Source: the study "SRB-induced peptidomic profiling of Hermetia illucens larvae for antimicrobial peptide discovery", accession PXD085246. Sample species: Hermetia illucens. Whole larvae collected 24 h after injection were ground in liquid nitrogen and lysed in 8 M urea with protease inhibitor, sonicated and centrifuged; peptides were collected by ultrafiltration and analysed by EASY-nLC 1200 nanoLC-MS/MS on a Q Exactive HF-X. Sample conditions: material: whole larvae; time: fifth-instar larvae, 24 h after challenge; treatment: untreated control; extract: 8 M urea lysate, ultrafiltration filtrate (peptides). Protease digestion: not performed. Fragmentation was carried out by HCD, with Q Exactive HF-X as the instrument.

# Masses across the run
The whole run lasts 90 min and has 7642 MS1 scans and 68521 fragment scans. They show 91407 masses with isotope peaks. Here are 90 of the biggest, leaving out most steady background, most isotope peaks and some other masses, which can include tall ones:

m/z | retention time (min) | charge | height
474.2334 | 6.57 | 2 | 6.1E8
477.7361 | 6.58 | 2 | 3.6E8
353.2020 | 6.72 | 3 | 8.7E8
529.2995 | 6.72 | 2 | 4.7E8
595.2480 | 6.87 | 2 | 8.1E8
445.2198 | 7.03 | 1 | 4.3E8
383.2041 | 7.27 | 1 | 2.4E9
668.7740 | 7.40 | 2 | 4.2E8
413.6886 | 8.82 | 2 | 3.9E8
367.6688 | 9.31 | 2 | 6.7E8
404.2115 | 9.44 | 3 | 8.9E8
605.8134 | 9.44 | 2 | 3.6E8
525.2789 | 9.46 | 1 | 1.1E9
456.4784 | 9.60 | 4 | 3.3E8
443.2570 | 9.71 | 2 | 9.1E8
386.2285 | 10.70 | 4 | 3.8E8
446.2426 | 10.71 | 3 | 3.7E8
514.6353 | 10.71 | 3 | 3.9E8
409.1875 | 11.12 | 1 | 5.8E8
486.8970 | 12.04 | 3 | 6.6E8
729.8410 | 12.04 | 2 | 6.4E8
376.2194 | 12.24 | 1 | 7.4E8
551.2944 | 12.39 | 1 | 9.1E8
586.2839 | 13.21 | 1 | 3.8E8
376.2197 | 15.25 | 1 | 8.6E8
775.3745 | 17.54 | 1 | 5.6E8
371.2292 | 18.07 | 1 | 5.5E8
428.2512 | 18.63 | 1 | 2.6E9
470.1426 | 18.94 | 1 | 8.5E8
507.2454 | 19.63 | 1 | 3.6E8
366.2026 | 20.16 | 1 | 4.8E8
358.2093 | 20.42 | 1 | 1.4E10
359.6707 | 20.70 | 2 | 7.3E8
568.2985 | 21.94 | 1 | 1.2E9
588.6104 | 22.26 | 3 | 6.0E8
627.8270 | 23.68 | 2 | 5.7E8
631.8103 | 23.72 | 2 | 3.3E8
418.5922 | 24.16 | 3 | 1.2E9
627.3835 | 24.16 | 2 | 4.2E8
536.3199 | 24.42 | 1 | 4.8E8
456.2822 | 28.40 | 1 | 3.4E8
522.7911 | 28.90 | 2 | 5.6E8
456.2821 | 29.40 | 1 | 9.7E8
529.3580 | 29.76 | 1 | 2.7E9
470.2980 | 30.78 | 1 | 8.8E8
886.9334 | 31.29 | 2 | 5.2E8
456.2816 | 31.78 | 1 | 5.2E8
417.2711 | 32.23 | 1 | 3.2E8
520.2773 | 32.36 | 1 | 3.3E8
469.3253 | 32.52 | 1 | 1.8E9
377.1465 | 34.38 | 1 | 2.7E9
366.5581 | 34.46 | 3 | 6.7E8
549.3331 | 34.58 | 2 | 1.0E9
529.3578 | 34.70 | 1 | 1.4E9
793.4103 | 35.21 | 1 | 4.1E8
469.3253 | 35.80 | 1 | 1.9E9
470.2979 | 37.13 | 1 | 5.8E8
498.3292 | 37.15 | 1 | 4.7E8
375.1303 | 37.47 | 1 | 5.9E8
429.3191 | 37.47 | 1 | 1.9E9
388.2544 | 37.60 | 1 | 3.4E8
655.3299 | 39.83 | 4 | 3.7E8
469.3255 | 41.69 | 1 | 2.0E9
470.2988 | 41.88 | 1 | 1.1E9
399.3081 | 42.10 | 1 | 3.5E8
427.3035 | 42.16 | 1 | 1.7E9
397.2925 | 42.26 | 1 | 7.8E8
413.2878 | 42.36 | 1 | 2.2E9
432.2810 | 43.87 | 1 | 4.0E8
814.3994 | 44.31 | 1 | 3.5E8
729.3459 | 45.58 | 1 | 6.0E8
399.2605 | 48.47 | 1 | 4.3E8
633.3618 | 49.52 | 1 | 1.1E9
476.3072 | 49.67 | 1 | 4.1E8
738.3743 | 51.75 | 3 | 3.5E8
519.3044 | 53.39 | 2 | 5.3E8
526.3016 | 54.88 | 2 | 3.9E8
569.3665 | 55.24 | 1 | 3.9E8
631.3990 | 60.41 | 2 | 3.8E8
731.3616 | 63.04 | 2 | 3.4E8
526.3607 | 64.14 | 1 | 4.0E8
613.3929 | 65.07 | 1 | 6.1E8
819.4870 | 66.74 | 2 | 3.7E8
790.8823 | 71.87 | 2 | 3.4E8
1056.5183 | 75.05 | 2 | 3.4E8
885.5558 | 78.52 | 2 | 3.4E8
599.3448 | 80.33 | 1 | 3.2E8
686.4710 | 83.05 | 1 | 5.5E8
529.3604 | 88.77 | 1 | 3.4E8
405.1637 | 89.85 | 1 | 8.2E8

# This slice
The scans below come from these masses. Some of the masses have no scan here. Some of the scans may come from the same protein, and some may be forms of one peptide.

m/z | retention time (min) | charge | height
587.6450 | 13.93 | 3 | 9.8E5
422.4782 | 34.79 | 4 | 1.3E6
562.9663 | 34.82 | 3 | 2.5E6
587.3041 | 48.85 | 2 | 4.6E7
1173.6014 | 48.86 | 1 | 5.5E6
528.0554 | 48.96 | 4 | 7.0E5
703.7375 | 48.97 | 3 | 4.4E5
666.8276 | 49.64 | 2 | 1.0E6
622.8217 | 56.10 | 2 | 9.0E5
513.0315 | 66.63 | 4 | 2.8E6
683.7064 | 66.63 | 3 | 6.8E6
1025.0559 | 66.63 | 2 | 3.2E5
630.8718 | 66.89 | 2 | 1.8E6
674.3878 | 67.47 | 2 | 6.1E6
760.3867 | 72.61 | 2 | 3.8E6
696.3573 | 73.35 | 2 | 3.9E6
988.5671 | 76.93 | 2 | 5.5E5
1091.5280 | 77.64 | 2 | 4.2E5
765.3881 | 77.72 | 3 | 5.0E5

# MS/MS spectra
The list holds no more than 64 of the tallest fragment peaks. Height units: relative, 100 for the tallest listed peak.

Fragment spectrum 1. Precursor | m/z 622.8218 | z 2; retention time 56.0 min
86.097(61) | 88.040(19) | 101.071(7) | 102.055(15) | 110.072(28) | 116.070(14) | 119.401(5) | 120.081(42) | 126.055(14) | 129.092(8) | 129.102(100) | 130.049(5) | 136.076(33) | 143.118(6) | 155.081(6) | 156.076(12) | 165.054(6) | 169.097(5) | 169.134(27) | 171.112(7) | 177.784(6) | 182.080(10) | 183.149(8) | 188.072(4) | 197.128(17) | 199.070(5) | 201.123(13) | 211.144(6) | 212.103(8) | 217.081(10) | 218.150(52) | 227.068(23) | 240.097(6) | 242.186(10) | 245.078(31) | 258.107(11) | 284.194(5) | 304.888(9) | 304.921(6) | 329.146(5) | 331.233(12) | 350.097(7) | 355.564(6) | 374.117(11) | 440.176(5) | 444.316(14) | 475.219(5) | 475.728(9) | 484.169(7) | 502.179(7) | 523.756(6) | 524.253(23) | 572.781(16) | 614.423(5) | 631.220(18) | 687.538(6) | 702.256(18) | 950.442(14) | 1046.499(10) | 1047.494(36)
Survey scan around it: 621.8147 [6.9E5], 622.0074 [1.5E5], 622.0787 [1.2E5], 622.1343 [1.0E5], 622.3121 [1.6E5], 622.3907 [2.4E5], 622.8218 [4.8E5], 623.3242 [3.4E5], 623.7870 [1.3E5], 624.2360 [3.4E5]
Interpretation: (+42.01)-SDEQEAVLLKA
Certainty: 99%
Close rivals: nothing close
Marked peaks: 86.10 (imm L/I), 88.04 (imm D), 101.07 (imm Q), 102.06 (a1), 130.05 (b1), 201.12 (y2-NH3), 217.08 (a2), 218.15 (y2), 227.07 (b2-H2O), 245.08 (b2), 284.19 (int. AVL), 329.15 (int. QEA), 331.23 (y3), 374.12 (b3), 444.32 (y4), 484.17 (b4-H2O), 502.18 (b4), 614.42 (y6), 631.22 (b5), 702.26 (b6)

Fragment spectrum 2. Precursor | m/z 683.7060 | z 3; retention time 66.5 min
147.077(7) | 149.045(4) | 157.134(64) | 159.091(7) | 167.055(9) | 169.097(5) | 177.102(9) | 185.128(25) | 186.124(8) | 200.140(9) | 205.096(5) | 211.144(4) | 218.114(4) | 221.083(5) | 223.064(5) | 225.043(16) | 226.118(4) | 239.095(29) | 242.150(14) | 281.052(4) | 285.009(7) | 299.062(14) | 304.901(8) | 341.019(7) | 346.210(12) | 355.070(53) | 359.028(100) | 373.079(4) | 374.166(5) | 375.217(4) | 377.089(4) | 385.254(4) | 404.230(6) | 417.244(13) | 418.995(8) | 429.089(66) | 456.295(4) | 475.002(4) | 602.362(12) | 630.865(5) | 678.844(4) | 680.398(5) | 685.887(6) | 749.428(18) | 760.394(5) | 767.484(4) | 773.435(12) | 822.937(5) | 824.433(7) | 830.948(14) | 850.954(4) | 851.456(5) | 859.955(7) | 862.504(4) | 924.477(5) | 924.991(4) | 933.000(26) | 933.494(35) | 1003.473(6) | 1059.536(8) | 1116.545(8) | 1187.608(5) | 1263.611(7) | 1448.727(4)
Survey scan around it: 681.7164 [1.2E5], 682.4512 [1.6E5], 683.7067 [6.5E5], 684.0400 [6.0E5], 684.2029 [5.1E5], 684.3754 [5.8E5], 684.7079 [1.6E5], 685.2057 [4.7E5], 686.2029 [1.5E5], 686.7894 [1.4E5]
Interpretation: ALGFDWVRNQIFGKAKAQ
Certainty: 99%
Close rivals: nothing close
Marked peaks: 147.08 (y1), 157.13 (a2), 159.09 (imm W), 185.13 (b2), 218.11 (y2), 242.15 (b3), 346.21 (y3), 375.22 (y7++), 385.25 (int. GKAK), 404.23 (int. FGKA), 417.24 (y4), 602.36 (y6), 630.87 (y11++), 680.40 (y12++), 749.43 (y7), 773.44 (y13++), 830.95 (y14++), 862.50 (y8), 924.48 (y16-NH3++), 933.00 (y16++), 933.49 (y16++ isotope), 1059.54 (b9), 1187.61 (b10)

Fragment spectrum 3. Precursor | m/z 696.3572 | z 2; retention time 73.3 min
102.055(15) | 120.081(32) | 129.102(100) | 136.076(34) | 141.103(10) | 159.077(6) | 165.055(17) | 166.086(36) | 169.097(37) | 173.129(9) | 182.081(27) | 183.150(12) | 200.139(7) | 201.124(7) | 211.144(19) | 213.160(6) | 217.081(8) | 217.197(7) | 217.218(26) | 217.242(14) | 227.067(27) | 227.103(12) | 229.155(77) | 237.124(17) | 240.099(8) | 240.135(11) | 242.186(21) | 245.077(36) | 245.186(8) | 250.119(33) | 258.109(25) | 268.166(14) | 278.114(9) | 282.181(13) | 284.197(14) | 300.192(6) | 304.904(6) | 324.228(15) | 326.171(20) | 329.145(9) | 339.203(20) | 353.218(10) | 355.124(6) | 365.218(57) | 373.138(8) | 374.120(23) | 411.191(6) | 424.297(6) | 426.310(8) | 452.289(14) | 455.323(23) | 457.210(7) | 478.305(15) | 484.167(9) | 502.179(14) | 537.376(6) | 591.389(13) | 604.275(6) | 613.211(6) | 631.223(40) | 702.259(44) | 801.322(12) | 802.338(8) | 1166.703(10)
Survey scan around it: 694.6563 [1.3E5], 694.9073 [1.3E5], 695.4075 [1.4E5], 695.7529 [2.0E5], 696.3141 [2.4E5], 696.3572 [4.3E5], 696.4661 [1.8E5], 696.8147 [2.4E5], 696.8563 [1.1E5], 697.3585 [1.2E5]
Against scan 1, the neutral mass is about 147.07 Da heavier. Shared peaks include that scan's b2, b3, b4, b5 and b6. Shifted by that mass: scan 1's y2 to 365.22 (y3 here), y3 to 478.31 (y4 here), y4 to 591.39 (y5 here).
Interpretation: (+42.01)-SDEQEAVLLKAF
Certainty: 99%
Close rivals: nothing close
Marked peaks: 102.06 (a1), 120.08 (imm F), 166.09 (y1), 217.08 (a2), 227.07 (b2-H2O), 237.12 (y2), 245.08 (b2), 284.20 (int. AVL), 329.15 (int. QEA), 355.12 (int. DEQ-H2O), 365.22 (y3), 373.14 (int. DEQ), 374.12 (b3), 426.31 (int. LLKA), 478.31 (y4), 484.17 (b4-H2O), 502.18 (b4), 591.39 (y5), 613.21 (b5-H2O), 631.22 (b5), 702.26 (b6), 801.32 (b7)

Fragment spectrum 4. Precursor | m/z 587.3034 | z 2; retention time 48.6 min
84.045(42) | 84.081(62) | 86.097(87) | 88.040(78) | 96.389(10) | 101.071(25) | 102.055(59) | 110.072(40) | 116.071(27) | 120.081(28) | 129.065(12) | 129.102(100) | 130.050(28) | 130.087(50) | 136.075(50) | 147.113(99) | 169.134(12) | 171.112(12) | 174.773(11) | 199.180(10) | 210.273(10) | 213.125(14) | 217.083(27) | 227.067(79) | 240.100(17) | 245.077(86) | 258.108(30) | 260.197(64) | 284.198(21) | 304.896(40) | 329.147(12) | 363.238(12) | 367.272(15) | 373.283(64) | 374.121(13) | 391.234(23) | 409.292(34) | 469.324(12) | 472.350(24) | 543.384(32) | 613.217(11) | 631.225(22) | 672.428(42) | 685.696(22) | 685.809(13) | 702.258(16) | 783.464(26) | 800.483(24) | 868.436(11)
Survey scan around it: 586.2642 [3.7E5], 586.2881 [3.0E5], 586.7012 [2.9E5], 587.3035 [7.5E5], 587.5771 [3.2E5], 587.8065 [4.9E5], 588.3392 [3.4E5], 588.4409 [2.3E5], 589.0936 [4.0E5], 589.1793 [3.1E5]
Compared with scan 1, this peptide measures about 71.04 Da lighter. The peaks in common include that scan's b1, b2, b3, b5 and b6. Moved by the same mass: scan 1's y2 to 147.11 (y1 here), y3 to 260.20 (y2 here), y4 to 373.28 (y3 here), y6 to 543.38 (y5 here).
Interpretation: (+42.01)-SDEQEAVLLK
Certainty: 99%
Close rivals: nothing close
Marked peaks: 84.05 (imm E-H2O), 84.08 (imm K-NH3), 86.10 (imm L/I), 88.04 (imm D), 101.07 (imm Q), 102.06 (a1), 129.10 (y1-H2O), 130.05 (b1), 130.09 (y1-NH3), 147.11 (y1), 171.11 (int. AV), 217.08 (a2), 227.07 (b2-H2O), 240.10 (int. EQ-H2O), 245.08 (b2), 258.11 (int. EQ), 260.20 (y2), 284.20 (int. AVL), 329.15 (int. QEA), 373.28 (y3), 374.12 (b3), 472.35 (y4), 543.38 (y5), 613.22 (b5-H2O), 631.23 (b5), 672.43 (y6), 702.26 (b6), 783.46 (y7-NH3), 800.48 (y7)

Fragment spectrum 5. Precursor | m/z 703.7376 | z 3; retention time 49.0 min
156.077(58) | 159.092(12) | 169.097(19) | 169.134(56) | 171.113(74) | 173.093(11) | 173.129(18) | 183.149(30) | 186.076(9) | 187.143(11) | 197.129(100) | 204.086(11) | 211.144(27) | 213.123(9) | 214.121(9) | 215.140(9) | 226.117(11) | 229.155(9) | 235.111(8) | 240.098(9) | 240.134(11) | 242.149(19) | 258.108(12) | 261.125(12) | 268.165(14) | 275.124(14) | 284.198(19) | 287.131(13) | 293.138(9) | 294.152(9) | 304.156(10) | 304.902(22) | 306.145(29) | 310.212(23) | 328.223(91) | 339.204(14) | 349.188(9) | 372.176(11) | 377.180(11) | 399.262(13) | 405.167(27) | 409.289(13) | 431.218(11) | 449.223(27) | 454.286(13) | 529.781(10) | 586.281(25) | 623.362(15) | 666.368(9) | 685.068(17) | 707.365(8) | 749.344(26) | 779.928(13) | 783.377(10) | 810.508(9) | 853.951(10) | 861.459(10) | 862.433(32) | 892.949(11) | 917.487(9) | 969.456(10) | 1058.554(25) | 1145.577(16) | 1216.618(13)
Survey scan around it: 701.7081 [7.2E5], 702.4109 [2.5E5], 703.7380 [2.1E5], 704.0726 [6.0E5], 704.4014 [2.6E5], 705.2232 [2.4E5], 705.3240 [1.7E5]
Interpretation: VAAPVIKTIASPVLYHGVHH
Certainty: 99%
Close rivals: nothing close
Marked peaks: 156.08 (y1), 171.11 (b2), 240.13 (int. AAP), 242.15 (b3), 268.17 (int. APV), 275.12 (y2-H2O), 293.14 (y2), 310.21 (int. PVI), 339.20 (b4), 431.22 (y4-H2O), 449.22 (y4), 529.78 (y9++), 586.28 (y5), 749.34 (y6), 779.93 (y14++), 862.43 (y7), 1058.55 (y9), 1145.58 (y10), 1216.62 (y11)

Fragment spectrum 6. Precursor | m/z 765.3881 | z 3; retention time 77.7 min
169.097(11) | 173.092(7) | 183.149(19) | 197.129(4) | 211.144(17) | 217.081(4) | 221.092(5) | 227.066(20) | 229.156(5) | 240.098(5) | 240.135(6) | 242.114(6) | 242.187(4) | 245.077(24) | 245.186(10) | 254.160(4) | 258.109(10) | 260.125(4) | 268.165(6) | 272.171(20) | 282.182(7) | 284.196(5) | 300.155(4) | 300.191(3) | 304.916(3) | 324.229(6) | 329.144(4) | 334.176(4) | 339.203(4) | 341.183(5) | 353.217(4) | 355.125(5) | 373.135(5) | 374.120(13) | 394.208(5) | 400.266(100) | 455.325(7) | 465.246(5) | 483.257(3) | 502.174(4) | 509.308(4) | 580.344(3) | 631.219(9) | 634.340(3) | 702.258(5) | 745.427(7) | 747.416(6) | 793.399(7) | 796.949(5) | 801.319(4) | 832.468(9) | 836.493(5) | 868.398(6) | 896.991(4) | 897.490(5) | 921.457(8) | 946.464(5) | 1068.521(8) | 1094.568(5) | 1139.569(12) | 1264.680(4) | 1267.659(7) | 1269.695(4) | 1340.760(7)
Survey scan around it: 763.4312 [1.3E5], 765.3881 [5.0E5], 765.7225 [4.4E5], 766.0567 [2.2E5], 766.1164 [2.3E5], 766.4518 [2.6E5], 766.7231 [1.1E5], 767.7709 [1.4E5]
Compared with scan 3, the neutral mass is about 902.44 Da heavier. Shared peaks include that scan's b2, b3, b4, b5, b6 and b7. Shifted by that mass: that scan's y1 to 1068.52 (y8 here), y2 to 1139.57 (y9 here), y3 to 1267.66 (y10 here).
Interpretation: (+42.01)-SDEQEAVLLKAFQMFDPRK
Certainty: 99%
Close rivals: nothing close
Marked peaks: 217.08 (a2), 227.07 (b2-H2O), 240.10 (int. EQ-H2O), 242.19 (int. LK), 245.08 (b2), 254.16 (int. PR), 258.11 (int. EQ), 284.20 (int. AVL), 300.16 (int. EAV), 329.14 (int. QEA), 355.13 (int. DEQ-H2O), 373.14 (int. DEQ), 374.12 (b3), 400.27 (y3), 502.17 (b4), 631.22 (b5), 634.34 (y10++), 702.26 (b6), 747.42 (y12++), 793.40 (y6), 796.95 (y13++), 801.32 (b7), 832.47 (y14++), 896.99 (y15++), 897.49 (y15++ isotope), 921.46 (y7), 1068.52 (y8), 1139.57 (y9), 1267.66 (y10)

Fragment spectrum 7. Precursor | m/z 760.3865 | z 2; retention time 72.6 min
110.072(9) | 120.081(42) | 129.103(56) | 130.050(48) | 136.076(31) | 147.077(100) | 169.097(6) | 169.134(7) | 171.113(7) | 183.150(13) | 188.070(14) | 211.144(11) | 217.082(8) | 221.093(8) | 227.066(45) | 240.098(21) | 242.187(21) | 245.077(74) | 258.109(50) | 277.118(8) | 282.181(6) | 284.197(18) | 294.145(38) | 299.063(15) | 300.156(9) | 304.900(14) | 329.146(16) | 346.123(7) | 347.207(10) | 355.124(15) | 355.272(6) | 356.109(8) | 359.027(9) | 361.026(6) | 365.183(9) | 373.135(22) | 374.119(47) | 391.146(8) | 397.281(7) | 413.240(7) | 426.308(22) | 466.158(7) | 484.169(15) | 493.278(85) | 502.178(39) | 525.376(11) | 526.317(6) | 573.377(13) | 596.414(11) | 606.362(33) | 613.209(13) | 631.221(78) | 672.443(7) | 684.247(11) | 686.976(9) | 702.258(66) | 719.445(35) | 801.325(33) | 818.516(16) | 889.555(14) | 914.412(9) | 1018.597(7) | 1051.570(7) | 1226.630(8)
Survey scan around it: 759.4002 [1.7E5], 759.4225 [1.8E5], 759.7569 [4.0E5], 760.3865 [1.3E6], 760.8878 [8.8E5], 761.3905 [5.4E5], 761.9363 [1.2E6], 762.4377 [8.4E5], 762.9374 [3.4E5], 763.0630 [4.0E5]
Against scan 3, this peptide measures about 128.06 Da heavier. Recurring here: scan 3's b2, b3, b4, b5, b6 and b7. Shifted by that mass: scan 3's y1 to 294.15 (y2 here), y2 to 365.18 (y3 here), y3 to 493.28 (y4 here), y4 to 606.36 (y5 here), y5 to 719.45 (y6 here).
Interpretation: (+42.01)-SDEQEAVLLKAFQ
Certainty: 99%
Close rivals: nothing close
Marked peaks: 120.08 (imm F), 130.05 (b1), 147.08 (y1), 171.11 (int. AV), 217.08 (a2), 227.07 (b2-H2O), 240.10 (int. EQ-H2O), 242.19 (int. LK), 245.08 (b2), 258.11 (int. EQ), 277.12 (y2-NH3), 284.20 (int. AVL), 294.15 (y2), 300.16 (int. EAV), 329.15 (int. QEA), 346.12 (a3), 347.21 (int. KAF), 355.12 (int. DEQ-H2O), 355.27 (int. LLK), 356.11 (b3-H2O), 365.18 (y3), 373.14 (int. DEQ), 374.12 (b3), 397.28 (int. AVLL), 413.24 (int. EAVL), 426.31 (int. LLKA), 484.17 (b4-H2O), 493.28 (y4), 502.18 (b4), 606.36 (y5), 613.21 (b5-H2O), 631.22 (b5), 684.25 (b6-H2O), 702.26 (b6), 719.45 (y6), 801.33 (b7), 818.52 (y7), 889.56 (y8), 914.41 (b8), 1018.60 (y9), 1226.63 (b11)

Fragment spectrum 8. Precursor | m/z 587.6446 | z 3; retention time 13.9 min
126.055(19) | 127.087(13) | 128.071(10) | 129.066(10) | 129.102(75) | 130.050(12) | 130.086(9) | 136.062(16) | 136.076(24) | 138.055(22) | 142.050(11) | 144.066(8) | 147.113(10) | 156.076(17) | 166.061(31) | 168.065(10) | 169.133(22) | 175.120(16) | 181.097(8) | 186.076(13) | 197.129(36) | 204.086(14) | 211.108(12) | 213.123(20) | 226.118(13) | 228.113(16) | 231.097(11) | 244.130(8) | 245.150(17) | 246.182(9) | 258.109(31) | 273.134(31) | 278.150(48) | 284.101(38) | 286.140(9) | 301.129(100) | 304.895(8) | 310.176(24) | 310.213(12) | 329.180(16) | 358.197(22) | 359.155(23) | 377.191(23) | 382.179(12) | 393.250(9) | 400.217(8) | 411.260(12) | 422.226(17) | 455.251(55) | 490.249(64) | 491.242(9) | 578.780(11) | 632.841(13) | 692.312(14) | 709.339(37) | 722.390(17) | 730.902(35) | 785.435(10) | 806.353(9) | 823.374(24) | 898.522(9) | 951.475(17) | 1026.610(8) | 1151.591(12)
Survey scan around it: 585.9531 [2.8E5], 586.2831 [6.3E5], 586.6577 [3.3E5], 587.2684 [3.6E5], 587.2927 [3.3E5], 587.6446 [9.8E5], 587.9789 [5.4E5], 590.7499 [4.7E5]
Interpretation: YHPVITVKNPHRGEN
Certainty: 90%
Close rivals: nothing close
Marked peaks: 136.08 (imm Y), 273.13 (a2), 301.13 (b2), 310.21 (int. PVI), 411.26 (int. PVIT), 455.25 (y12+++), 632.84 (y11++), 692.31 (y6-NH3), 709.34 (y6), 722.39 (y13-NH3++), 730.90 (y13++), 806.35 (y7-NH3), 823.37 (y7), 951.48 (y8), 1151.59 (y10)

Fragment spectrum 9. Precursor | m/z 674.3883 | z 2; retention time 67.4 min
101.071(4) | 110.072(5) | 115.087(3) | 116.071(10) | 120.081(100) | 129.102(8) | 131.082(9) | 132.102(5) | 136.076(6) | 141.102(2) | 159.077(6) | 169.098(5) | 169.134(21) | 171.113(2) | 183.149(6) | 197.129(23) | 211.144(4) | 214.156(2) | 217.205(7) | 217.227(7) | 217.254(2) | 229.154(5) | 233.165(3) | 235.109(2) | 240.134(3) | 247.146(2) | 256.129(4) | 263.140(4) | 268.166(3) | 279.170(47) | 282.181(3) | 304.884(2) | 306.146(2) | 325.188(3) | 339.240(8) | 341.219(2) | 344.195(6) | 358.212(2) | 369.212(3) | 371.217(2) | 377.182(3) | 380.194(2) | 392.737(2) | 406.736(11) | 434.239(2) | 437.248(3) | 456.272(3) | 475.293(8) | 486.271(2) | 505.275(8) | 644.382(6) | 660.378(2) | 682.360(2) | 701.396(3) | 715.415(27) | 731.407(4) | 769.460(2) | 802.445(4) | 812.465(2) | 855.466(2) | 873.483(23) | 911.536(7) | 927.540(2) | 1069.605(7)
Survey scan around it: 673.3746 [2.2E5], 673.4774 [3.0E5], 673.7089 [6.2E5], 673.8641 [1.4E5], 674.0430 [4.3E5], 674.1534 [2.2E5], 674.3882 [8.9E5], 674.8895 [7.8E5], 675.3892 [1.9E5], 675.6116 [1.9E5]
Interpretation: SAPLKYAAAPVFL
Certainty: 99%
Close rivals: nothing close
Marked peaks: 120.08 (imm F), 131.08 (a2), 132.10 (y1), 136.08 (imm Y), 141.10 (int. AP-CO), 159.08 (b2), 169.10 (int. AP), 169.13 (int. PV-CO), 183.15 (int. PL-CO), 197.13 (int. PV), 211.14 (int. PL), 235.11 (int. YA), 240.13 (int. AAP), 247.15 (int. VF), 256.13 (b3), 268.17 (int. APV), 279.17 (y2), 282.18 (int. APL), 306.15 (int. YAA), 339.24 (int. PLK), 341.22 (a4), 344.20 (int. PVF), 369.21 (b4), 377.18 (int. YAAA), 434.24 (int. KYAA), 437.25 (b9++), 475.29 (y4), 660.38 (b6), 731.41 (b7), 802.45 (b8), 855.47 (b9-H2O), 873.48 (b9), 1069.61 (b11)

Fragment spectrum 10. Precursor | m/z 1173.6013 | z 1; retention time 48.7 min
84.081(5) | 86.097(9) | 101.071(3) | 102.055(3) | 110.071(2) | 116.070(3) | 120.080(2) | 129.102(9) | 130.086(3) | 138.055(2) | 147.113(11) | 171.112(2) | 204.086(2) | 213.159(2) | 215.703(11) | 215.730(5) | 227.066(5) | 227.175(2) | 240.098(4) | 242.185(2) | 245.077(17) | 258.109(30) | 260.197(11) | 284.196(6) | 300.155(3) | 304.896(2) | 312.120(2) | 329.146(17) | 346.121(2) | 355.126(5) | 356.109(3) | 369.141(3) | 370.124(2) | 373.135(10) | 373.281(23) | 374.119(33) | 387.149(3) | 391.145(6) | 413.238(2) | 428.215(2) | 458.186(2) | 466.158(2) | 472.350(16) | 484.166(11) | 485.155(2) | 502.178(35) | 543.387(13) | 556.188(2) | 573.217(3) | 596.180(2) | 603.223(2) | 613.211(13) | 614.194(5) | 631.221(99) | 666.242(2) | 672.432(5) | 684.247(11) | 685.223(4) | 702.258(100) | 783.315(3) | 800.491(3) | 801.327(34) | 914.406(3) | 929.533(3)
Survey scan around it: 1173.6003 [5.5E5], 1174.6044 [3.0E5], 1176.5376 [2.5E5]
Same neutral mass as scan 4, in a different charge state and at about the same time. Shared peaks include scan 4's b6, y1, y2, y3, y4, y5, y6 and y7.
Interpretation: (+42.01)-SDEQEAVLLK
Certainty: 99%
Close rivals: nothing close
Marked peaks: 84.08 (imm K-NH3), 86.10 (imm L/I), 101.07 (imm Q), 102.06 (a1), 129.10 (y1-H2O), 147.11 (y1), 171.11 (int. AV), 213.16 (int. VL), 227.18 (int. LL), 240.10 (int. EQ-H2O), 242.19 (y2-H2O), 245.08 (b2), 258.11 (int. EQ), 260.20 (y2), 284.20 (int. AVL), 300.16 (int. EAV), 329.15 (int. QEA), 346.12 (a3), 355.13 (int. DEQ-H2O), 369.14 (int. EQE-H2O), 373.14 (int. DEQ), 373.28 (y3), 374.12 (b3), 387.15 (int. EQE), 413.24 (int. EAVL), 428.22 (int. QEAV), 458.19 (int. EQEA), 472.35 (y4), 502.18 (b4), 543.39 (y5), 603.22 (a5), 613.21 (b5-H2O), 614.19 (b5-NH3), 631.22 (b5), 672.43 (y6), 684.25 (b6-H2O), 702.26 (b6), 783.32 (b7-H2O), 800.49 (y7), 801.33 (b7), 914.41 (b8), 929.53 (y8)

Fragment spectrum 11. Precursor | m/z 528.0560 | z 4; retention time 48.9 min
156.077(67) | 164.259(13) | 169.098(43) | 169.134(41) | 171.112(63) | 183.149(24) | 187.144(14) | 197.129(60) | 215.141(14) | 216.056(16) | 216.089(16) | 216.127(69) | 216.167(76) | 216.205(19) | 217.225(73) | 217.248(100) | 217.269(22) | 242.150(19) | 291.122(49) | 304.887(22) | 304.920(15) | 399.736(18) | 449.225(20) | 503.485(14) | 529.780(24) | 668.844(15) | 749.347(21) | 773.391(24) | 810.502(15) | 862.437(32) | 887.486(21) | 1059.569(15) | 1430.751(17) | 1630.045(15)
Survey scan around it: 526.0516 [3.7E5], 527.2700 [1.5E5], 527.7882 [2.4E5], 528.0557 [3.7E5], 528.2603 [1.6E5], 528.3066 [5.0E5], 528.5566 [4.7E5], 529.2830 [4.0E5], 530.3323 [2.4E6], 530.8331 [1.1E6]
The same neutral mass as scan 5, at another charge and at about the same time. The peaks in common include that scan's b2, b3, y1, y4, y6, y7 and y9++.
Interpretation: VAAPVIKTIASPVLYHGVHH
Certainty: 90%
Close rivals: nothing close
Marked peaks: 156.08 (y1), 171.11 (b2), 242.15 (b3), 449.23 (y4), 529.78 (y9++), 749.35 (y6), 862.44 (y7), 1430.75 (y13)

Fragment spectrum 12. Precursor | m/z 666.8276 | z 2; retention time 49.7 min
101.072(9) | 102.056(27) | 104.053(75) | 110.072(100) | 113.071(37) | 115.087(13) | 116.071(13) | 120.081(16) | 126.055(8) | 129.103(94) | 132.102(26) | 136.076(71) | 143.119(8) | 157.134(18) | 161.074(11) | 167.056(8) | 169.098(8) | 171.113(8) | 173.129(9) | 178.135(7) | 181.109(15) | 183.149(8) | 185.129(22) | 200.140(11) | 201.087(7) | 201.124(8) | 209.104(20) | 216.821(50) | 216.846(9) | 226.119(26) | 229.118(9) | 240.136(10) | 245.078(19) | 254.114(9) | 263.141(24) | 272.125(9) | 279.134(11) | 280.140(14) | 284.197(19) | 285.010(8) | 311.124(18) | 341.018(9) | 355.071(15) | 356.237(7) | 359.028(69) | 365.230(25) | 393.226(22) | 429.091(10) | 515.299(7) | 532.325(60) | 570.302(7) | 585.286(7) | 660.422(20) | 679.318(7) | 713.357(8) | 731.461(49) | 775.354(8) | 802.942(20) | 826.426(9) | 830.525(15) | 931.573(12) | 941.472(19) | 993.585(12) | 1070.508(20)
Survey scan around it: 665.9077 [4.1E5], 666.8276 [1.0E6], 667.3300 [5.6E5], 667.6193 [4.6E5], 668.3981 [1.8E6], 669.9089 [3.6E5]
Interpretation: KLNNDQLDEMI
Certainty: 85%
Close rivals: nothing close
Marked peaks: 101.07 (imm Q), 102.06 (imm E), 104.05 (imm M), 132.10 (y1), 263.14 (y2), 713.36 (b6), 826.43 (b7), 941.47 (b8), 1070.51 (b9)

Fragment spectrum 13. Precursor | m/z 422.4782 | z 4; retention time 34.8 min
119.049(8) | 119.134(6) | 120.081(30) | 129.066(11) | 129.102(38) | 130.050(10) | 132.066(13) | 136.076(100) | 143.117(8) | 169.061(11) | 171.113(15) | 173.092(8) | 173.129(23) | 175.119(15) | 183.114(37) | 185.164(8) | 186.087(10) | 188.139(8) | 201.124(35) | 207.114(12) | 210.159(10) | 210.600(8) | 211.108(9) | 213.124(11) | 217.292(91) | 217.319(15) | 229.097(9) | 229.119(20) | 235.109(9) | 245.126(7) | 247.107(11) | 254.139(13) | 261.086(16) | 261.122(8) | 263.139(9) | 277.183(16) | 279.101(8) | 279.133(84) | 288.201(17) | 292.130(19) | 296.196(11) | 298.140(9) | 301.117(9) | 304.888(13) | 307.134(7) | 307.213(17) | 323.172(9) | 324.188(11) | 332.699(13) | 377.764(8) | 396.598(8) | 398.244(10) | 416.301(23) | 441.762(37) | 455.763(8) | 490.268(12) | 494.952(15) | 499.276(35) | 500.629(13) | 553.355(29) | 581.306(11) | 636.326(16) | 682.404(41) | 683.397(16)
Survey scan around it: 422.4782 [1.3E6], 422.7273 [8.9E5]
Interpretation: EVIGQYDSIEHKLR
Certainty: 99%
Close rivals: nothing close
Marked peaks: 136.08 (imm Y), 175.12 (y1), 201.12 (a2), 211.11 (b2-H2O), 229.12 (b2), 277.18 (y4++), 288.20 (y2), 324.19 (b3-H2O), 332.70 (y5-H2O++), 398.24 (y6++), 416.30 (y3), 441.76 (y7++), 490.27 (y8-H2O++), 499.28 (y8++), 553.36 (y4), 636.33 (y10-NH3++), 682.40 (y5)

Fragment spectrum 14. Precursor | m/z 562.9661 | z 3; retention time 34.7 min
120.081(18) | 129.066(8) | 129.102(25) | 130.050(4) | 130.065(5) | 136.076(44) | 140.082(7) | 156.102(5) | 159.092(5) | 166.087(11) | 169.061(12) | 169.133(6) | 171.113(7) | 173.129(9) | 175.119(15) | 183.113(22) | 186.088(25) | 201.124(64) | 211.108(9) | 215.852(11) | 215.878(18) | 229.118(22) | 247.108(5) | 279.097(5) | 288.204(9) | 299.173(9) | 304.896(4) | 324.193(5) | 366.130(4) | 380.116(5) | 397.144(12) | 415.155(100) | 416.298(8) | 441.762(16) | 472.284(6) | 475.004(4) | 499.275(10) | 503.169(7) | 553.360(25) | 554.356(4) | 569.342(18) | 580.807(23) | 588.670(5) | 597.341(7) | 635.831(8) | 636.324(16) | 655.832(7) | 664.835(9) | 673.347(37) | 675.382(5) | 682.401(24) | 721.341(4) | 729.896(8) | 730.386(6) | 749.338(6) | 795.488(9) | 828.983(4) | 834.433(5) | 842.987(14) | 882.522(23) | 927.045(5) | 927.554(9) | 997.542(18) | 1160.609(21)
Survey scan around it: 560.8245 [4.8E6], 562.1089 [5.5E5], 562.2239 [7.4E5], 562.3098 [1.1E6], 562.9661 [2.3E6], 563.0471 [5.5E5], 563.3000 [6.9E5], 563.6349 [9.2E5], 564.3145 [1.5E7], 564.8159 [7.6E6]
The same neutral mass as scan 13, at another charge and at about the same time. Shared peaks include scan 13's b2, y1, y2, y3, y4, y5, y7++ and y8++.
Interpretation: EVIGQYDSIEHKLR
Certainty: 99%
Close rivals: nothing close
Marked peaks: 136.08 (imm Y), 171.11 (int. IG), 175.12 (y1), 186.09 (int. GQ), 201.12 (a2), 211.11 (b2-H2O), 229.12 (b2), 279.10 (int. YD), 288.20 (y2), 299.17 (int. IGQ), 324.19 (b3-H2O), 366.13 (int. YDS), 416.30 (y3), 441.76 (y7++), 499.28 (y8++), 553.36 (y4), 580.81 (y9++), 635.83 (y10-H2O++), 636.32 (y10-NH3++), 664.84 (y11-NH3++), 673.35 (y11++), 682.40 (y5), 729.90 (y12++), 795.49 (y6), 882.52 (y7), 997.54 (y8), 1160.61 (y9)

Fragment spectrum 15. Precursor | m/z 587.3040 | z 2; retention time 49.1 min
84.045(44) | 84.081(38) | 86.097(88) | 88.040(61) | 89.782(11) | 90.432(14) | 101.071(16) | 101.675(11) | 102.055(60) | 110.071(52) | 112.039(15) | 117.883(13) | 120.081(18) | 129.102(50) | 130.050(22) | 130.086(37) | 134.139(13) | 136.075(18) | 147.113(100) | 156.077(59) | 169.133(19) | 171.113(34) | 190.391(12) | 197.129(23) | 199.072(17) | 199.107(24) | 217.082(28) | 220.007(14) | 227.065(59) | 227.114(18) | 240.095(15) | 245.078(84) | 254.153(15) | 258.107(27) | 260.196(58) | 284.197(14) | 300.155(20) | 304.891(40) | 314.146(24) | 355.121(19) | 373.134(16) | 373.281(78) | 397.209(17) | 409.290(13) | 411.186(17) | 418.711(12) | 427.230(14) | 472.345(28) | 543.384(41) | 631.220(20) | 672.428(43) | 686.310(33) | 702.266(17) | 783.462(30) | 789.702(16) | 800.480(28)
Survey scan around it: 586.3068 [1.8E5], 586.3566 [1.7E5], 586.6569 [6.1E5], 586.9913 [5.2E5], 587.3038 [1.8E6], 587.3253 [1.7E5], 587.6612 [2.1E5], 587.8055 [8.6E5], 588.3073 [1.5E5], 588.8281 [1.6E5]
Same neutral mass as scan 10, at another charge and at about the same time. The peaks in common include that scan's b6, y1, y2, y3, y4, y5, y6 and y7.
Interpretation: (+42.01)-SDEQEAVLLK
Certainty: 99%
Close rivals: nothing close
Marked peaks: 84.05 (imm E-H2O), 84.08 (imm K-NH3), 86.10 (imm L/I), 88.04 (imm D), 101.07 (imm Q), 102.06 (a1), 129.10 (y1-H2O), 130.05 (b1), 130.09 (y1-NH3), 147.11 (y1), 171.11 (int. AV), 217.08 (a2), 227.07 (b2-H2O), 245.08 (b2), 258.11 (int. EQ), 260.20 (y2), 284.20 (int. AVL), 300.16 (int. EAV), 355.12 (int. DEQ-H2O), 373.13 (int. DEQ), 373.28 (y3), 472.35 (y4), 543.38 (y5), 631.22 (b5), 672.43 (y6), 702.27 (b6), 783.46 (y7-NH3), 800.48 (y7)

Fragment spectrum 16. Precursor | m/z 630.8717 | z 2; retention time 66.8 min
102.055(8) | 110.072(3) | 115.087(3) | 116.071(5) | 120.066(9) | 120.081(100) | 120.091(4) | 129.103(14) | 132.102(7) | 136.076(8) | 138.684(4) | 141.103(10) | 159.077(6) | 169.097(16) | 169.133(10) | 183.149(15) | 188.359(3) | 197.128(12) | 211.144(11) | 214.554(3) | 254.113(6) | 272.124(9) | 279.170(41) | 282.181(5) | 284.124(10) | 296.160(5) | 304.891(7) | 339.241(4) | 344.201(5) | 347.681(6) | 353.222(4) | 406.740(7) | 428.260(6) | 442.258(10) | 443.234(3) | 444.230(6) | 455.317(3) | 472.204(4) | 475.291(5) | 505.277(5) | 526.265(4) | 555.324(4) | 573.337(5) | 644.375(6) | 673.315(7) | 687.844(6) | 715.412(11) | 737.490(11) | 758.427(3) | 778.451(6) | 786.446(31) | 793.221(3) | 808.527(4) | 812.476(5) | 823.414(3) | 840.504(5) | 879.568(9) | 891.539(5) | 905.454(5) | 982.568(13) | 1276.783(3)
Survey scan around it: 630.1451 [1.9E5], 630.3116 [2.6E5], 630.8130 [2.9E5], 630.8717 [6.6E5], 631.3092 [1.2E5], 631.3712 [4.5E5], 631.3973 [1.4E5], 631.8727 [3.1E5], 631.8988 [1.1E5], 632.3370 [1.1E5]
Relative to scan 9, the neutral mass is about 87.03 Da lighter. The peaks in common include scan 9's y1, y2 and y4. Moved by the same mass: that scan's b3 to 169.10 (b2 here), b4 to 282.18 (b3 here), b6 to 573.34 (b5 here), b7 to 644.38 (b6 here), b8 to 715.41 (b7 here).
Interpretation: APLKYAAAPVFL
Certainty: 99%
Close rivals: nothing close
Marked peaks: 120.08 (imm F), 132.10 (y1), 136.08 (imm Y), 141.10 (a2), 169.10 (b2), 169.13 (int. PV-CO), 183.15 (int. PL-CO), 197.13 (int. PV), 211.14 (int. PL), 279.17 (y2), 282.18 (b3), 442.26 (b9++), 475.29 (y4), 555.32 (b5-H2O), 573.34 (b5), 644.38 (b6), 715.41 (b7), 786.45 (b8), 982.57 (b10)

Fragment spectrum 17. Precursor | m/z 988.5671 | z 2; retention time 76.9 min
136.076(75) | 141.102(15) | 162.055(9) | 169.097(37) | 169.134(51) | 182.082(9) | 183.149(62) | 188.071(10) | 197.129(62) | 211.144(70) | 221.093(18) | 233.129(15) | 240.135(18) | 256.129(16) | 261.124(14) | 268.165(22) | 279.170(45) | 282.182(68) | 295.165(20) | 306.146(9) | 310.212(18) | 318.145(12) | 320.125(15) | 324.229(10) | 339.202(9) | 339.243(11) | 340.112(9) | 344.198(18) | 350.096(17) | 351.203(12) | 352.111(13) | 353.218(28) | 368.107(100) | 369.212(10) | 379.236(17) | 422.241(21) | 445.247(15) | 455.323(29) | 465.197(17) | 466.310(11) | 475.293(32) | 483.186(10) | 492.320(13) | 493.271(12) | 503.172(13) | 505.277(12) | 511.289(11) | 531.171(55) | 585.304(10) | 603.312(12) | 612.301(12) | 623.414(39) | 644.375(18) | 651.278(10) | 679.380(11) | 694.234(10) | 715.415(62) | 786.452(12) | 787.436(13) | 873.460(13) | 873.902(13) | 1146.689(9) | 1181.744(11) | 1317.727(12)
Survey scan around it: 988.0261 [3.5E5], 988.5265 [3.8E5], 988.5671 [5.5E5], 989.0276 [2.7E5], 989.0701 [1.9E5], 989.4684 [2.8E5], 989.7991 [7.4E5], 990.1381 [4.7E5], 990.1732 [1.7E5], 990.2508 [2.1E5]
Relative to scan 9, the neutral mass is about 628.36 Da heavier. Shared peaks include scan 9's y2 and y4. Moved by the same mass: scan 9's b2 to 787.44 (b8 here).
Interpretation: IAPLAYSAPLKYAAAPVFL
Certainty: 90%
Close rivals: nothing close
Marked peaks: 136.08 (imm Y), 279.17 (y2), 282.18 (b3), 475.29 (y4), 787.44 (b8)

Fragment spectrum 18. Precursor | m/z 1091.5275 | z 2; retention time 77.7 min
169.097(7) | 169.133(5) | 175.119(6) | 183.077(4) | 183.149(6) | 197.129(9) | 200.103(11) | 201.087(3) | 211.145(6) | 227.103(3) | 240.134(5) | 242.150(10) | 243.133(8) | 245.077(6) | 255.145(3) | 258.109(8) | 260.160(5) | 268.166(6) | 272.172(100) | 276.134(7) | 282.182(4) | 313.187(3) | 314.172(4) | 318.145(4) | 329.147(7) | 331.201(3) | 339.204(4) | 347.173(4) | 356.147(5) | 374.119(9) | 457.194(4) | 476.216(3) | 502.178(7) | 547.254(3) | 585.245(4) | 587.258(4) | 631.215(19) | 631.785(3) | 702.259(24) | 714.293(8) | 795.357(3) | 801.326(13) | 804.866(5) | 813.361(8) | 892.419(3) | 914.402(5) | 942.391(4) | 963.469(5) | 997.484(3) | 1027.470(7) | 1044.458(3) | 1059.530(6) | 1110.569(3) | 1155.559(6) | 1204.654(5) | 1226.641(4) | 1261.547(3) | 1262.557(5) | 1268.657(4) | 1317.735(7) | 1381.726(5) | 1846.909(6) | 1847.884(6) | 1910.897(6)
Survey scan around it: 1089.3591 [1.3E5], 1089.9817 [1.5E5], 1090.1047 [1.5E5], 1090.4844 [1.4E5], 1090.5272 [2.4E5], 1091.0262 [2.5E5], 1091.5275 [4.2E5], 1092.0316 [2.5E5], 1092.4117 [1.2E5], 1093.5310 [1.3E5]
Compared with scan 6, this peptide measures about 112.10 Da lighter. Recurring here: scan 6's b2, b3, b4, b5, b6 and b7. Shifted by that mass: that scan's y9 to 1027.47 (y8 here), y10 to 1155.56 (y9 here).
Interpretation: (+42.01)-SDEQEAVLLKAFQM(+15.99)FDPR
Certainty: 99%
Close rivals: nothing close
Marked peaks: 175.12 (y1), 183.08 (int. EA-H2O), 201.09 (int. EA), 245.08 (b2), 255.15 (y2-NH3), 258.11 (int. EQ), 272.17 (y2), 276.13 (int. FQ), 329.15 (int. QEA), 347.17 (int. AFQ), 374.12 (b3), 502.18 (b4), 631.22 (b5), 702.26 (b6), 801.33 (b7), 914.40 (b8), 963.47 (y8-CH4SO), 1027.47 (y8), 1059.53 (parent-CH4SO++), 1155.56 (y9), 1204.65 (y10-CH4SO), 1226.64 (b11), 1268.66 (y10), 1317.74 (y11-CH4SO), 1381.73 (y11), 1910.90 (b16)

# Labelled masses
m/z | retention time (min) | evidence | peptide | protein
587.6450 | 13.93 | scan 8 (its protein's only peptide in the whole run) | YHPVITVKNPHRGEN | Uncharacterized protein (A0A7R8YUV5) (rests on one peptide)
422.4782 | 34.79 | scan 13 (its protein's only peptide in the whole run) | EVIGQYDSIEHKLR | Ig-like domain-containing protein (A0A7R8YMW5) (rests on one peptide)
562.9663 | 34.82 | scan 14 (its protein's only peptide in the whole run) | EVIGQYDSIEHKLR | Ig-like domain-containing protein (A0A7R8YMW5) (rests on one peptide)
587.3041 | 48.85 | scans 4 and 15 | (+42.01)-SDEQEAVLLK | EF-hand domain-containing protein (A0A7R8Z2W9)
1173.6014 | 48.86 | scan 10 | (+42.01)-SDEQEAVLLK | EF-hand domain-containing protein (A0A7R8Z2W9)
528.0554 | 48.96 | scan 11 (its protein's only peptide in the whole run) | VAAPVIKTIASPVLYHGVHH | Uncharacterized protein (A0A7R8ULE5) (rests on one peptide)
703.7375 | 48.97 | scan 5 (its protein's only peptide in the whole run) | VAAPVIKTIASPVLYHGVHH | Uncharacterized protein (A0A7R8ULE5) (rests on one peptide)
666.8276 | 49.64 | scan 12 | KLNNDQLDEMI | EF-hand domain-containing protein (A0A7R8Z2W9)
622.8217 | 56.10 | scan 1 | (+42.01)-SDEQEAVLLKA | EF-hand domain-containing protein (A0A7R8Z2W9)
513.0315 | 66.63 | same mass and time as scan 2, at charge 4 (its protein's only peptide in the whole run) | ALGFDWVRNQIFGKAKAQ | Trifunctional enzyme subunit alpha, mitochondrial (A0A7R8YUR0) (rests on one peptide)
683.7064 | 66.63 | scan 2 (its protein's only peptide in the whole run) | ALGFDWVRNQIFGKAKAQ | Trifunctional enzyme subunit alpha, mitochondrial (A0A7R8YUR0) (rests on one peptide)
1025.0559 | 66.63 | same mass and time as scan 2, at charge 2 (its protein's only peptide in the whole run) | ALGFDWVRNQIFGKAKAQ | Trifunctional enzyme subunit alpha, mitochondrial (A0A7R8YUR0) (rests on one peptide)
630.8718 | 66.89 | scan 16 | APLKYAAAPVFL | Uncharacterized protein (A0A7R8YSL5)
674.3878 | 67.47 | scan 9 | SAPLKYAAAPVFL | Uncharacterized protein (A0A7R8YSL5)
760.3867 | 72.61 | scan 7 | (+42.01)-SDEQEAVLLKAFQ | EF-hand domain-containing protein (A0A7R8Z2W9)
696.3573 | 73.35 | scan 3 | (+42.01)-SDEQEAVLLKAF | EF-hand domain-containing protein (A0A7R8Z2W9)
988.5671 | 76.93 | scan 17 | IAPLAYSAPLKYAAAPVFL | Uncharacterized protein (A0A7R8YSL5)
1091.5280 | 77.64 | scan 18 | (+42.01)-SDEQEAVLLKAFQM(+15.99)FDPR | EF-hand domain-containing protein (A0A7R8Z2W9)
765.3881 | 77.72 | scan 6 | (+42.01)-SDEQEAVLLKAFQMFDPRK | EF-hand domain-containing protein (A0A7R8Z2W9)

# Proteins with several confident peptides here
- Scans 1, 3, 4, 6, 7, 10, 12, 15 and 18: 7 peptides of EF-hand domain-containing protein (HERILL_LOCUS13769, A0A7R8Z2W9). These scans cover residues 2-20 and 113-123 of its 146 residues.
- Scans 9, 16 and 17: 3 peptides of Uncharacterized protein (HERILL_LOCUS5711, A0A7R8YSL5). These scans cover residues 121-139 of its 139 residues.